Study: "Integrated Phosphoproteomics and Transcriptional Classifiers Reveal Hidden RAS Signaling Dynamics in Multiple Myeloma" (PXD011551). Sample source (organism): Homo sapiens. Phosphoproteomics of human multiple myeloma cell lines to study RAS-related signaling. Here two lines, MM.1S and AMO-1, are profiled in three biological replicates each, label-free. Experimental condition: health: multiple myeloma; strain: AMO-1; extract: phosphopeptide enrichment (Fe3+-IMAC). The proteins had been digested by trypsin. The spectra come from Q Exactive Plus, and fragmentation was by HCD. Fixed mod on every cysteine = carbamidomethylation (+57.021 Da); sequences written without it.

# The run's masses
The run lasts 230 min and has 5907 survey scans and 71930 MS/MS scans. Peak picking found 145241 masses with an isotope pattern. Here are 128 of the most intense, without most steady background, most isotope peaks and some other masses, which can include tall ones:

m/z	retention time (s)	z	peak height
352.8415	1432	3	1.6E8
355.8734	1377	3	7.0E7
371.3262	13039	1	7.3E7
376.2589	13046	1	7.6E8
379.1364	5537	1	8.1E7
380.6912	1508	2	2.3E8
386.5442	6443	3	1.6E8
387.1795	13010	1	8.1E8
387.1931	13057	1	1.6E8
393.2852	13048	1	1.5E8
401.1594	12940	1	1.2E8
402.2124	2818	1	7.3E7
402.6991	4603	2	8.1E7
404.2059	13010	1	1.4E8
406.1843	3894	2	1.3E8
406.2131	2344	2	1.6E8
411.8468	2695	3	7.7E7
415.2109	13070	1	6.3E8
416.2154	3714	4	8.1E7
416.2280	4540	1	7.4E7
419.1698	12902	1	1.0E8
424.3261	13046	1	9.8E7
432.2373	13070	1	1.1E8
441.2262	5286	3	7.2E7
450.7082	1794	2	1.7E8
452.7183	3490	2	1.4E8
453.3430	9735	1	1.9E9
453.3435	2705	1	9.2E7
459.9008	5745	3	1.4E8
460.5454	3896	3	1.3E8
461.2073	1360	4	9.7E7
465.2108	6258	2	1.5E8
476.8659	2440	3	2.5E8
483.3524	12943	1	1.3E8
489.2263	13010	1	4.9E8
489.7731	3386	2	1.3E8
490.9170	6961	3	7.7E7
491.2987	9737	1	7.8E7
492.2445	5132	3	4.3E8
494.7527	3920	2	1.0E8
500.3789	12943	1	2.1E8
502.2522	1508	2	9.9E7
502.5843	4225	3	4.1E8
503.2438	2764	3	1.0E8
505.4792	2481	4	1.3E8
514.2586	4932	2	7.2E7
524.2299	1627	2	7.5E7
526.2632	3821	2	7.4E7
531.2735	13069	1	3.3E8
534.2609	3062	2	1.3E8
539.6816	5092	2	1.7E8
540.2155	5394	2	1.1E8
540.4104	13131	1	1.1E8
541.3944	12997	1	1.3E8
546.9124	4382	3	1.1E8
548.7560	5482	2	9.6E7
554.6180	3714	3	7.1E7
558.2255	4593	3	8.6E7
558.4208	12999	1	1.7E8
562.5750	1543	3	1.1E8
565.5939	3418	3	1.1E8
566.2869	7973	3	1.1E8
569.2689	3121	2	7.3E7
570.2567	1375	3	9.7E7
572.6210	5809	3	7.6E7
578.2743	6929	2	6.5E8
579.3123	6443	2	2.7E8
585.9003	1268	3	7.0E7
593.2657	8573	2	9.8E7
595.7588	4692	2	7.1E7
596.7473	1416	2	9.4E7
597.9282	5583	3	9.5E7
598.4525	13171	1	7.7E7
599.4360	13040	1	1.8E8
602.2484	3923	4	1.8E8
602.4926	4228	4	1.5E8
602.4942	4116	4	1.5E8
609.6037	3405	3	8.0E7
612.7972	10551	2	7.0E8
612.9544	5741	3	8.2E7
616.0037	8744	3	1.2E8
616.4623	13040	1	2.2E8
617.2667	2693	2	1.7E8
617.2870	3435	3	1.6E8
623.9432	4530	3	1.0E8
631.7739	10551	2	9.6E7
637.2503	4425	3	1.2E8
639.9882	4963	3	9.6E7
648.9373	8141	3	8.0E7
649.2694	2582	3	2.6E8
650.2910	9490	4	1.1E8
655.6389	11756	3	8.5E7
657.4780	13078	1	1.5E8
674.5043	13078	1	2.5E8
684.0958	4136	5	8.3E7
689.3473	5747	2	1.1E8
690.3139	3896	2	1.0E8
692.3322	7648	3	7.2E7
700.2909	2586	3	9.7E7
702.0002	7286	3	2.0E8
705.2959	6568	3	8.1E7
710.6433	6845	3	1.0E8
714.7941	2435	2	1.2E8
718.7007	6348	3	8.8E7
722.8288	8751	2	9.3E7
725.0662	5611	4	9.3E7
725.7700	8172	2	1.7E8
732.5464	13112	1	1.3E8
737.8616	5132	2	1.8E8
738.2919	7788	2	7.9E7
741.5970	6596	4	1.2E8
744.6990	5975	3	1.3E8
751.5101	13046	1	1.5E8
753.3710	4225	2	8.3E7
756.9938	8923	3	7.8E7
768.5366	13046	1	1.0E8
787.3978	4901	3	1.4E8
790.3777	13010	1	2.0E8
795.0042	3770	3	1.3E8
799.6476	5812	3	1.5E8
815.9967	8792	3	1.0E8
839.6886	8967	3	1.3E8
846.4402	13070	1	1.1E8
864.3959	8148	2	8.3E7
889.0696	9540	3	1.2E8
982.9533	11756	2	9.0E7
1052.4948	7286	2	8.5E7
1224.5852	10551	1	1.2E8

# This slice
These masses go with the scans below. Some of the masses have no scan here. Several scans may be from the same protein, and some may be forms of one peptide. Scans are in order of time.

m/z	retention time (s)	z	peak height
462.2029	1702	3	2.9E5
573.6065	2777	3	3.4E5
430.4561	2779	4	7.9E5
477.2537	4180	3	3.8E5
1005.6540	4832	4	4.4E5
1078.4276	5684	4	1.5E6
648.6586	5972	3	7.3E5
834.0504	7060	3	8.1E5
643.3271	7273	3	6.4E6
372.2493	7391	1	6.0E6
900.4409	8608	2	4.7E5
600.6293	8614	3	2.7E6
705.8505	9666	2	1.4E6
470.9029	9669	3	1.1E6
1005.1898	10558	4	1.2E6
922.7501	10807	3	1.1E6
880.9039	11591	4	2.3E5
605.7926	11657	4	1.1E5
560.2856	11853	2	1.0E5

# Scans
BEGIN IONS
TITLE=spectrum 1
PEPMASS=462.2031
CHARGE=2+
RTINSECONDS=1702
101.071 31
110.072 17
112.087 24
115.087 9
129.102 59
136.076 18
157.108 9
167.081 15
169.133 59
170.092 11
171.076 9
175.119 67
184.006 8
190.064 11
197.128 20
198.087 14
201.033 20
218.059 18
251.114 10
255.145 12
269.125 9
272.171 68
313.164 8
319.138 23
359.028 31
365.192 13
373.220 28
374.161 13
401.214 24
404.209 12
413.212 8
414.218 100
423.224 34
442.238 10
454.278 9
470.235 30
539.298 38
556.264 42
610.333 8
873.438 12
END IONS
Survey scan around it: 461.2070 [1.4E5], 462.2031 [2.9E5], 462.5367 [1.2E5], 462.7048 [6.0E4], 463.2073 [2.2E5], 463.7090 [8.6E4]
Best match: QSAPS[Phospho]PTR (prob. 0.90)
Protein: Rap guanine nucleotide exchange factor 1 (RAPGEF1, Q13905)
Marked peaks: 101.071: a(1), 112.087: Imm-R-NH3, 157.108: y(1)-H2O, 175.119: y(1), 198.087: b(2)-H2O, 269.125: b(3)-H2O, 319.138: y(5)^2, 373.220: y(3), 413.212: p-H3PO4^2, 442.238: y(4)-H3PO4, 539.298: y(5)-H3PO4, 610.333: y(6)-H3PO4

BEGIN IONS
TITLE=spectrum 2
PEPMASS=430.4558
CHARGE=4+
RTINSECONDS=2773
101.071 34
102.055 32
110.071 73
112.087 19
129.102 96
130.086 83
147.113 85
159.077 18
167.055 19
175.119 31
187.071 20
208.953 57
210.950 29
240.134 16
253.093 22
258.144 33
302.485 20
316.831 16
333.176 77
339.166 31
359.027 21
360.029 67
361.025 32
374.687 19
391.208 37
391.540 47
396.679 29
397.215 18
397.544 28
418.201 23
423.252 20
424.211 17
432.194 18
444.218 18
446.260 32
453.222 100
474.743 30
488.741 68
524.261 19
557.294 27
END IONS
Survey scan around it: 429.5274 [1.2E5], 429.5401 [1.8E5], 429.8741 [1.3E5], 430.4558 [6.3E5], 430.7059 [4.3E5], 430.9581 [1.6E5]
Best match: IDHYRHT[Phospho]AAQLGEK (prob. 0.90)
Protein: Solute carrier family 12 member 2 (SLC12A2, P55011)
Marked peaks: 101.071: Imm-Q, 102.055: Imm-E, 110.071: Imm-H, 112.087: Imm-R-NH3, 129.102: y(1)-H2O, 130.086: y(1)-NH3, 147.113: y(1), 159.077: internal GE-CO, 187.071: internal GE, 253.093: internal DH, 258.144: y(2)-H2O, 333.176: y(3), 446.260: y(4), 453.222: b(7)-H3PO4^2, 488.741: b(8)-H3PO4^2, 524.261: b(9)-H3PO4^2, 557.294: y(5)-NH3

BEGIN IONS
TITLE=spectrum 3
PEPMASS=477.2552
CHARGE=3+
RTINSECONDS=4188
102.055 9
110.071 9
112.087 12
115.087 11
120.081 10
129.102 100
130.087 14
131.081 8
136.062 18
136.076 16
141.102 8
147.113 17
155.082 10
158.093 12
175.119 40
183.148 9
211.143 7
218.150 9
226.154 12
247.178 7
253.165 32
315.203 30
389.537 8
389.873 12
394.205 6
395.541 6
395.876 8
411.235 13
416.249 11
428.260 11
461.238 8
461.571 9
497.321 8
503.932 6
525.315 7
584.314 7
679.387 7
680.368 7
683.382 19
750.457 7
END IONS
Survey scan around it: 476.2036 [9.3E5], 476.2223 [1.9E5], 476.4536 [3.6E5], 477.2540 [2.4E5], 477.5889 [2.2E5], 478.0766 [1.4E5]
Best match: KKVSLNTY[Phospho]TPAK (prob. 0.50) / KKVS[Phospho]LNTYTPAK (prob. 0.30) / KKVSLNT[Phospho]YTPAK (prob. 0.10) / anything else (prob. 0.10)
These differ only in where the modification sits.
Protein: Inositol hexakisphosphate and diphosphoinositol-pentakisphosphate kinase 2 (PPIP5K2, O43314)
Marked peaks for the leading candidate: 129.102: b(2)^2, 130.087: y(1)-NH3, 136.076: Imm-Y, 147.113: y(1), 218.150: y(2), 315.203: y(3), 416.249: y(4)

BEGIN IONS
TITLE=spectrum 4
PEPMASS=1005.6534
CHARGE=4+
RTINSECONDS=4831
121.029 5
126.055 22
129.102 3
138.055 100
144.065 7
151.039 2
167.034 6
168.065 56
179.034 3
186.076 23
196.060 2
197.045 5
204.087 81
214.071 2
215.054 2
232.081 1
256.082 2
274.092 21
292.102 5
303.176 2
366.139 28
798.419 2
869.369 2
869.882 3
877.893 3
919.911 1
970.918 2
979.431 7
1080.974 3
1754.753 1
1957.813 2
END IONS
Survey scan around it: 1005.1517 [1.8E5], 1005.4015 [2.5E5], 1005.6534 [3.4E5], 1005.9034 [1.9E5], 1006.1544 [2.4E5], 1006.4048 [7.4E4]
Best match: unassigned

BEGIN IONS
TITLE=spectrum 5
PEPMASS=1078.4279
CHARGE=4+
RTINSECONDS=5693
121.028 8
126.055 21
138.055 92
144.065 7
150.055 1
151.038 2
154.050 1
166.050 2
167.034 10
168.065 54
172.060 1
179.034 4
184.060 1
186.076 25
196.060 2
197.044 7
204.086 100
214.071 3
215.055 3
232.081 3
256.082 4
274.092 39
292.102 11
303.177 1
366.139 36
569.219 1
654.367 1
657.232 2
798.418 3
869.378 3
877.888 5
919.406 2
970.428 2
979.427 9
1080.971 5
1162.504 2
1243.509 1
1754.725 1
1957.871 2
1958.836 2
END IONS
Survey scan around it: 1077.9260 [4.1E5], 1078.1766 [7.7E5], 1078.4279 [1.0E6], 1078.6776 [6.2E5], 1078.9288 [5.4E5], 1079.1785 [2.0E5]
Best match: GYYNQSEDGSHTLQR with an N-glycan of about 2556 Da, composition not settled (prob. 0.90)
Protein: HLA class I histocompatibility antigen, C alpha chain (HLA-C, P10321)
Marked peaks: 138.055: HexNAc fragment oxonium, 144.065: HexNAc fragment oxonium, 168.065: HexNAc-2H2O oxonium, 186.076: HexNAc-H2O oxonium, 204.086: HexNAc oxonium, 303.177: y(2), 366.139: HexHexNAc oxonium, 654.367: y(5), 798.418: y(7), 877.888: Y0^2, 979.427: Y1^2, 1080.971: Y2^2, 1957.871: Y1

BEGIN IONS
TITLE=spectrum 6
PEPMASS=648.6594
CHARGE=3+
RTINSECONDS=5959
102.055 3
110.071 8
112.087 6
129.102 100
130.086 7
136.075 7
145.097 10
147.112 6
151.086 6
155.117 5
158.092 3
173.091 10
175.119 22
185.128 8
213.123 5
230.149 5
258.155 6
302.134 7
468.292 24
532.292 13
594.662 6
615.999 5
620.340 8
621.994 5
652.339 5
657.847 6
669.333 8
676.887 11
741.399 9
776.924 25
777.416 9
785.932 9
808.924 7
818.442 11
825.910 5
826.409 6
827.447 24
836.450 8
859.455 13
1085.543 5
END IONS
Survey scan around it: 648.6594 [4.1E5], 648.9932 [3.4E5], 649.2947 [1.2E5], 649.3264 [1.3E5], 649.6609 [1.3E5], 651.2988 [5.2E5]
Best match: KTAEISSTALRSS[Phospho]PIM[Oxidation]R (prob. 0.55) / KTAEISSTALRS[Phospho]SPIM[Oxidation]R (prob. 0.10) / KTAEISS[Phospho]TALRSSPIM[Oxidation]R (prob. 0.10) / KTAEIS[Phospho]STALRSSPIM[Oxidation]R (prob. 0.05) / anything else (prob. 0.20)
These differ only in where the modification sits.
Protein: Inositol hexakisphosphate and diphosphoinositol-pentakisphosphate kinase 2 (PPIP5K2, O43314)
Marked peaks for the leading candidate: 102.055: Imm-E, 112.087: Imm-R-NH3, 158.092: y(1)-NH3, 175.119: y(1), 213.123: b(2)-NH3, 230.149: b(2), 258.155: y(2)-CH4SO, 302.134: internal TAE, 468.292: y(4)-CH4SO, 532.292: y(4), 615.999: p-H3PO4^3, 652.339: y(12)-H3PO4^2, 657.847: b(13)-H3PO4^2, 808.924: y(15)-H3PO4^2, 836.450: b(16)-H3PO4^2, 859.455: y(16)-H3PO4^2

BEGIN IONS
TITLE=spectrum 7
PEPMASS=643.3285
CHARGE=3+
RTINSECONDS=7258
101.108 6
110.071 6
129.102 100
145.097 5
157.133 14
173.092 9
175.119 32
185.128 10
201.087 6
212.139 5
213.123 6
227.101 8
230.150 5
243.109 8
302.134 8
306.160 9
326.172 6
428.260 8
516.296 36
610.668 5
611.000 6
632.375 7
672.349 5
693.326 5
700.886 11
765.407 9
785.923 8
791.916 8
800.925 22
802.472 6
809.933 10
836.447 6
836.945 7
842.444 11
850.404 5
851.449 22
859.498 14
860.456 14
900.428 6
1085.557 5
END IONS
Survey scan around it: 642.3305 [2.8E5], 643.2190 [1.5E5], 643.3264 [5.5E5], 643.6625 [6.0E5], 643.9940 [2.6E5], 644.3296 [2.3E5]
Best match: KTAEISSTALRSS[Phospho]PIMR (prob. 0.75) / KTAEISSTALRS[Phospho]SPIMR (prob. 0.15)
These differ only in where the modification sits.
Protein: Inositol hexakisphosphate and diphosphoinositol-pentakisphosphate kinase 2 (PPIP5K2, O43314)
Marked peaks for the leading candidate: 101.108: a(1), 175.119: y(1), 212.139: b(2)-H2O, 213.123: b(2)-NH3, 230.150: b(2), 302.134: internal TAE, 306.160: y(2), 428.260: internal ALRS, 516.296: y(4), 610.668: p-H3PO4^3, 611.000: p-H3PO4^3+i, 672.349: y(6)-H3PO4, 700.886: y(13)-H3PO4^2, 765.407: y(14)-H3PO4^2, 800.925: y(15)-H3PO4^2, 851.449: y(16)-H3PO4^2

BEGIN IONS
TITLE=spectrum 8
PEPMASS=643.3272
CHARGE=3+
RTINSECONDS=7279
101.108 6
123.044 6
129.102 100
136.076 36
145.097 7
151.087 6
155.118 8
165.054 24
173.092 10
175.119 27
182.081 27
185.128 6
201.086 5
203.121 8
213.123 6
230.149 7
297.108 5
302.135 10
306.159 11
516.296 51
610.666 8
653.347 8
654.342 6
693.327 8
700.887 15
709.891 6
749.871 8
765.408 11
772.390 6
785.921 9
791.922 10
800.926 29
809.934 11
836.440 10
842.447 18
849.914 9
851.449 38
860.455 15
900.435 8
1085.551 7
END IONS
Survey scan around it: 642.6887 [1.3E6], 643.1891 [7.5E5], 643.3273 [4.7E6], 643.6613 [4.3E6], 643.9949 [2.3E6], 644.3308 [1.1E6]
Best match: KTAEISSTALRSS[Phospho]PIMR (prob. 0.60) / KTAEISSTALRS[Phospho]SPIMR (prob. 0.15) / KTAEIS[Phospho]STALRSSPIMR (prob. 0.10) / KTAEISS[Phospho]TALRSSPIMR (prob. 0.05)
These differ only in where the modification sits.
Protein: Inositol hexakisphosphate and diphosphoinositol-pentakisphosphate kinase 2 (PPIP5K2, O43314)
Marked peaks for the leading candidate: 101.108: a(1), 175.119: y(1), 213.123: b(2)-NH3, 230.149: b(2), 302.135: internal TAE, 306.159: y(2), 516.296: y(4), 610.666: p-H3PO4^3, 693.327: y(12)^2, 700.887: y(13)-H3PO4^2, 749.871: y(13)^2, 765.408: y(14)-H3PO4^2, 800.926: y(15)-H3PO4^2, 849.914: y(15)^2, 851.449: y(16)-H3PO4^2, 900.435: y(16)^2

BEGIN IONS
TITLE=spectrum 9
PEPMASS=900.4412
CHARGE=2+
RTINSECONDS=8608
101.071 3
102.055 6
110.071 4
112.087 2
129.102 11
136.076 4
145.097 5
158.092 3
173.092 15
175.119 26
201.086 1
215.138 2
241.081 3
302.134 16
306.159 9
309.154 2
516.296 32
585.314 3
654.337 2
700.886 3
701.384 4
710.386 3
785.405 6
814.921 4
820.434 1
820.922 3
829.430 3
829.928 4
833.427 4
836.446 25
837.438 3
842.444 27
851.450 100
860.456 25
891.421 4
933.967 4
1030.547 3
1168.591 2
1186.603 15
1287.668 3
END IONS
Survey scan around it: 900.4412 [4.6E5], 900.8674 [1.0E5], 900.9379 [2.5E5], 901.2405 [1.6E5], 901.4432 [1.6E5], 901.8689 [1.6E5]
Best match: TAEISSTALRSS[Phospho]PIMR (prob. 0.95)
Protein: Inositol hexakisphosphate and diphosphoinositol-pentakisphosphate kinase 2 (PPIP5K2, O43314)
Marked peaks: 102.055: Imm-E, 112.087: Imm-R-NH3, 145.097: a(2), 158.092: y(1)-NH3, 173.092: b(2), 175.119: y(1), 201.086: internal AE, 302.134: b(3), 306.159: y(2), 516.296: y(4), 585.314: y(5)-H3PO4, 700.886: y(13)-H3PO4^2, 701.384: y(13)-H3PO4^2+i, 851.450: p-H3PO4^2, 1030.547: b(10), 1186.603: b(12)-H3PO4

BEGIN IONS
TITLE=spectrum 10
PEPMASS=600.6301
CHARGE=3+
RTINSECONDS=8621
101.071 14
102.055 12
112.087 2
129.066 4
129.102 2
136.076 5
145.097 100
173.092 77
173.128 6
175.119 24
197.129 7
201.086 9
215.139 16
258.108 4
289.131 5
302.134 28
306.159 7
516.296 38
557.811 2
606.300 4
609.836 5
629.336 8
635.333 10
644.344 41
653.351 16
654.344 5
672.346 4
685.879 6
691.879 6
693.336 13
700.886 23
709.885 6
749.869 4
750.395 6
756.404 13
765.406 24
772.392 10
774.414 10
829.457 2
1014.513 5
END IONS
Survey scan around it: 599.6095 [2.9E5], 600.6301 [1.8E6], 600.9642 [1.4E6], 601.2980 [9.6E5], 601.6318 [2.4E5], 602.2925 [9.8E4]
The same neutral mass as scan 9, in a different charge state and at about the same time. The peaks in common include that scan's b(2), b(3), y(1), y(2) and y(4).
Best match: TAEISSTALRSS[Phospho]PIMR (prob. 0.70) / TAEISSTALRS[Phospho]SPIMR (prob. 0.15) / TAEIS[Phospho]STALRSSPIMR (prob. 0.10)
These differ only in where the modification sits.
Protein: Inositol hexakisphosphate and diphosphoinositol-pentakisphosphate kinase 2 (PPIP5K2, O43314)
Marked peaks for the leading candidate: 102.055: Imm-E, 112.087: Imm-R-NH3, 145.097: a(2), 173.092: b(2), 175.119: y(1), 201.086: internal AE, 289.131: y(2)-NH3, 302.134: b(3), 306.159: y(2), 516.296: y(4), 606.300: y(10)^2, 644.344: y(12)-H3PO4^2, 672.346: y(6)-H3PO4, 693.336: y(12)^2, 700.886: y(13)-H3PO4^2, 749.869: y(13)^2, 765.406: y(14)-H3PO4^2

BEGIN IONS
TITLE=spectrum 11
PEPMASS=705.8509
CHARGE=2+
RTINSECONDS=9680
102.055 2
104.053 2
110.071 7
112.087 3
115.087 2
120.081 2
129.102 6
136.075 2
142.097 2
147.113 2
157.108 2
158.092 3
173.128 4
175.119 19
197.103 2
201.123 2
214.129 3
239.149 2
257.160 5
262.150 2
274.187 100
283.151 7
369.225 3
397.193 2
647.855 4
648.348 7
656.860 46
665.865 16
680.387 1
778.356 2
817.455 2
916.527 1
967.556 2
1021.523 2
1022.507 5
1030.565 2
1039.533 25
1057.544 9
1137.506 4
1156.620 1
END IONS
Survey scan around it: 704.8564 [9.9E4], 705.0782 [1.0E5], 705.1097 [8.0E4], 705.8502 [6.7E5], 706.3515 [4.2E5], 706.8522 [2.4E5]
Best match: RGS[Phospho]NVALMLDVR (prob. 0.99)
Protein: Tyrosine-protein phosphatase non-receptor type 7 (PTPN7, P35236)
Marked peaks: 104.053: Imm-M, 112.087: Imm-R-NH3, 157.108: y(1)-H2O, 158.092: y(1)-NH3, 175.119: y(1), 197.103: b(2)-NH3, 214.129: b(2), 257.160: y(2)-NH3, 274.187: y(2), 283.151: b(3)-H3PO4, 397.193: b(4)-H3PO4, 656.860: p-H3PO4^2, 680.387: b(7)-H3PO4, 778.356: b(7), 817.455: y(7), 916.527: y(8), 1030.565: y(9), 1039.533: b(10)-H3PO4, 1137.506: b(10), 1156.620: y(11)-H3PO4

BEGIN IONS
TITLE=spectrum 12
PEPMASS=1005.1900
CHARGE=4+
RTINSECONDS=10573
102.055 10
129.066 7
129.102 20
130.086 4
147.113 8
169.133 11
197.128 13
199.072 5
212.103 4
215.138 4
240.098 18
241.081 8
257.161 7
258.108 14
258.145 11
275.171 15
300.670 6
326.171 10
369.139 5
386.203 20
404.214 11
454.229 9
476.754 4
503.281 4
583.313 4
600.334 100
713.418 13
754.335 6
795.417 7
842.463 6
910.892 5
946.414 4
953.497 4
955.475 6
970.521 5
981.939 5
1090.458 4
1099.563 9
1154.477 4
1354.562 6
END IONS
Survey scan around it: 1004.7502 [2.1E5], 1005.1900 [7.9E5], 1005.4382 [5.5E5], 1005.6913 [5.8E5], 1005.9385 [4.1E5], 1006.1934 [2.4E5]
Best match: no confident match

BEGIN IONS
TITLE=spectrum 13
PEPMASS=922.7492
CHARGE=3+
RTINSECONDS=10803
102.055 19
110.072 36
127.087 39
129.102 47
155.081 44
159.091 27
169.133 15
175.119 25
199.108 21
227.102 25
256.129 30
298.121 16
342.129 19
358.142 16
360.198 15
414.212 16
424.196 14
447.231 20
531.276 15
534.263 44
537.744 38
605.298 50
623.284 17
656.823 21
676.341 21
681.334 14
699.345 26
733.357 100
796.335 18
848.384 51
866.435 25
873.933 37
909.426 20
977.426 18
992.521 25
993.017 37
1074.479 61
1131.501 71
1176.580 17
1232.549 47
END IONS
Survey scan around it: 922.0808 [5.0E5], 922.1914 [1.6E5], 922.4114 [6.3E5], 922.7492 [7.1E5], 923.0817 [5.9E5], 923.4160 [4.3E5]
Best match: GPTWKEPVS[Phospho]PMELTGPEDGAASSGAGR with an M+2 precursor (prob. 0.99)
Protein: Lysine-specific demethylase 4B (KDM4B, O94953)
Marked peaks: 102.055: Imm-E, 127.087: a(2), 155.081: b(2), 159.091: Imm-W, 175.119: y(1), 199.108: internal PT, 227.102: internal EP, 256.129: b(3), 342.129: internal PED, 358.142: internal PME, 360.198: y(4), 424.196: b(4)-H2O, 447.231: y(5), 531.276: b(10)-H3PO4^2, 534.263: y(6), 537.744: y(12)^2, 605.298: y(7), 676.341: y(8), 681.334: b(6)-H2O, 699.345: b(6), 733.357: y(9), 848.384: y(10), 977.426: y(11), 1074.479: y(12), 1131.501: y(13), 1232.549: y(14)

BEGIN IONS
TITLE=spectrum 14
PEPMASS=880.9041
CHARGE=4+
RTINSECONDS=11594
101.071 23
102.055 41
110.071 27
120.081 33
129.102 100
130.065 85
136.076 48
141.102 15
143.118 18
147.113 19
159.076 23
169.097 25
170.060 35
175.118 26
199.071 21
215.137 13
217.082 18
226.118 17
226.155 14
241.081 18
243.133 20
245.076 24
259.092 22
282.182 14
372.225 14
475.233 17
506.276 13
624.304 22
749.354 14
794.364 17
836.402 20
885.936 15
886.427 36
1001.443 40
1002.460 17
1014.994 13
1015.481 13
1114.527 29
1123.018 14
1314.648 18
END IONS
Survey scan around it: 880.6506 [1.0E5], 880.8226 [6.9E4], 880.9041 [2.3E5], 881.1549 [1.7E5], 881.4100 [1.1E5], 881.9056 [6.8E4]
Best match: APKS[Phospho]PDALESAQSEEEVDELSLIDHNEIMSR with an M+1 precursor (prob. 0.75) / APKSPDALES[Phospho]AQSEEEVDELSLIDHNEIMSR with an M+1 precursor (prob. 0.10)
These differ only in where the modification sits.
Protein: Rap guanine nucleotide exchange factor 1 (RAPGEF1, Q13905)
Marked peaks for the leading candidate: 101.071: Imm-Q, 102.055: Imm-E, 110.071: Imm-H, 141.102: a(2), 169.097: b(2), 175.118: y(1), 506.276: y(4), 749.354: y(6), 836.402: y(14)^2, 885.936: y(15)^2, 886.427: y(7), 1001.443: y(8), 1114.527: y(9), 1123.018: y(19)^2, 1314.648: y(11)

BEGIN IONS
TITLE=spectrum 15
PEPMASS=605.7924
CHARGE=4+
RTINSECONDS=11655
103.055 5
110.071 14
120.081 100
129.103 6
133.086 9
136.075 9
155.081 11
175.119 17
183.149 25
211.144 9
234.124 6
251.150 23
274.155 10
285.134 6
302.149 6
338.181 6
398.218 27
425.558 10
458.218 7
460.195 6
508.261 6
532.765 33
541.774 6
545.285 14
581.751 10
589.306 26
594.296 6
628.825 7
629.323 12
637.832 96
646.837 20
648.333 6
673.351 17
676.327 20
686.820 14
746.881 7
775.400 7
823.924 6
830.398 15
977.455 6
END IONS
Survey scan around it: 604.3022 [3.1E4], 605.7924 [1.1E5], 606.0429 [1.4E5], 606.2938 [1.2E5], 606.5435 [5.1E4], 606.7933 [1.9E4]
Best match: LHFFMPGFAPLTSRGS[Phospho]QQYR (prob. 0.35) / LHFFMPGFAPLTS[Phospho]RGSQQYR (prob. 0.35) / LHFFMPGFAPLT[Phospho]SRGSQQYR (prob. 0.25)
These differ only in where the modification sits.
Protein: Tubulin beta chain (TUBB, P07437) (or a close relative)
Marked peaks for the leading candidate: 110.071: Imm-H, 120.081: Imm-F, 136.075: Imm-Y, 155.081: internal PG, 175.119: y(1), 183.149: internal PL-CO, 211.144: internal PL, 251.150: b(2), 285.134: internal HF, 302.149: internal PGF, 338.181: y(2), 398.218: b(3), 458.218: y(11)^3, 532.765: y(9)-H3PO4^2, 545.285: b(4), 581.751: y(9)^2, 589.306: y(10)-H3PO4^2, 594.296: y(4), 637.832: y(11)-H3PO4^2, 648.333: a(5), 673.351: y(12)-H3PO4^2, 676.327: b(5), 686.820: y(11)^2, 746.881: y(13)-H3PO4^2, 775.400: y(14)-H3PO4^2, 823.924: y(15)-H3PO4^2, 830.398: b(7)

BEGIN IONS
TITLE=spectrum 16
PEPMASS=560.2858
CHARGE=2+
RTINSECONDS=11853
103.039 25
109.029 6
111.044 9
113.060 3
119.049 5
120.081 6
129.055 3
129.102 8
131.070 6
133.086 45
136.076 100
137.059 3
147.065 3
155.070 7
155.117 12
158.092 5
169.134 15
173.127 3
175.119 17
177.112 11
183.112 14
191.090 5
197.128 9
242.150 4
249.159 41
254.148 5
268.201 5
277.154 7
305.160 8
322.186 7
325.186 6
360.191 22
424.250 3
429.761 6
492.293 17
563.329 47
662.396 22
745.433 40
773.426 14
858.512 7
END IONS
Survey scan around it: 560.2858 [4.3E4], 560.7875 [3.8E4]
Best match: YLT[Phospho]VAAVFR (prob. 0.99)
Protein: Tubulin beta chain (TUBB, P07437) (or a close relative)
Marked peaks: 120.081: Imm-F, 136.076: Imm-Y, 158.092: y(1)-NH3, 175.119: y(1), 242.150: internal VAA, 249.159: a(2), 277.154: b(2), 305.160: y(2)-NH3, 322.186: y(2), 360.191: b(3)-H3PO4, 429.761: y(8)-H3PO4^2, 492.293: y(4), 563.329: y(5), 662.396: y(6), 745.433: y(7)-H3PO4, 858.512: y(8)-H3PO4

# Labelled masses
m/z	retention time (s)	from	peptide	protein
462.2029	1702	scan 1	QSAPS[Phospho]PTR	RAPGEF1
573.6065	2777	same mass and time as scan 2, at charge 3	IDHYRHT[Phospho]AAQLGEK	SLC12A2
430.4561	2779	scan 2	IDHYRHT[Phospho]AAQLGEK	SLC12A2
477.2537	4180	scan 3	KKVSLNTY[Phospho]TPAK (site uncertain)	PPIP5K2
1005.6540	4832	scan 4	unknown	-
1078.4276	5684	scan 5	GYYNQSEDGSHTLQR with an N-glycan of about 2556 Da, composition not settled	HLA-C
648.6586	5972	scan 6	KTAEISSTALRSS[Phospho]PIM[Oxidation]R (site uncertain)	PPIP5K2
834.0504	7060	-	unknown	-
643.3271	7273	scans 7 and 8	KTAEISSTALRSS[Phospho]PIMR (site uncertain)	PPIP5K2
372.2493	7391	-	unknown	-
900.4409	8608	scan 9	TAEISSTALRSS[Phospho]PIMR	PPIP5K2
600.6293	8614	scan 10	TAEISSTALRSS[Phospho]PIMR (site uncertain)	PPIP5K2
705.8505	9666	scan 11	RGS[Phospho]NVALMLDVR	PTPN7
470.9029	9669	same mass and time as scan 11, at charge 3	RGS[Phospho]NVALMLDVR	PTPN7
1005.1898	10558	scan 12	unknown	-
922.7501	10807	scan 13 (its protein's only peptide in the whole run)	GPTWKEPVS[Phospho]PMELTGPEDGAASSGAGR with an M+2 precursor	KDM4B (rests on one peptide)
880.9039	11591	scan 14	APKS[Phospho]PDALESAQSEEEVDELSLIDHNEIMSR with an M+1 precursor (site uncertain)	RAPGEF1
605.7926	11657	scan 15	LHFFMPGFAPLTSRGS[Phospho]QQYR (site uncertain)	TUBB (or a close relative)
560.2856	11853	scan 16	YLT[Phospho]VAAVFR	TUBB (or a close relative)

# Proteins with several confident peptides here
- Scans 1 and 14: 2 peptides of Rap guanine nucleotide exchange factor 1 (RAPGEF1, Q13905). These scans cover residues 292-299 and 649-679 of its 1077 residues.
- Scans 3, 6, 7, 8, 9 and 10: 3 peptides of Inositol hexakisphosphate and diphosphoinositol-pentakisphosphate kinase 2 (PPIP5K2, O43314). These scans cover residues 1160-1188 of its 1243 residues.
- Scans 15 and 16: 2 peptides of Tubulin beta chain (TUBB, P07437). These scans cover residues 263-282 and 310-318 of its 444 residues. Each could also come from a close relative.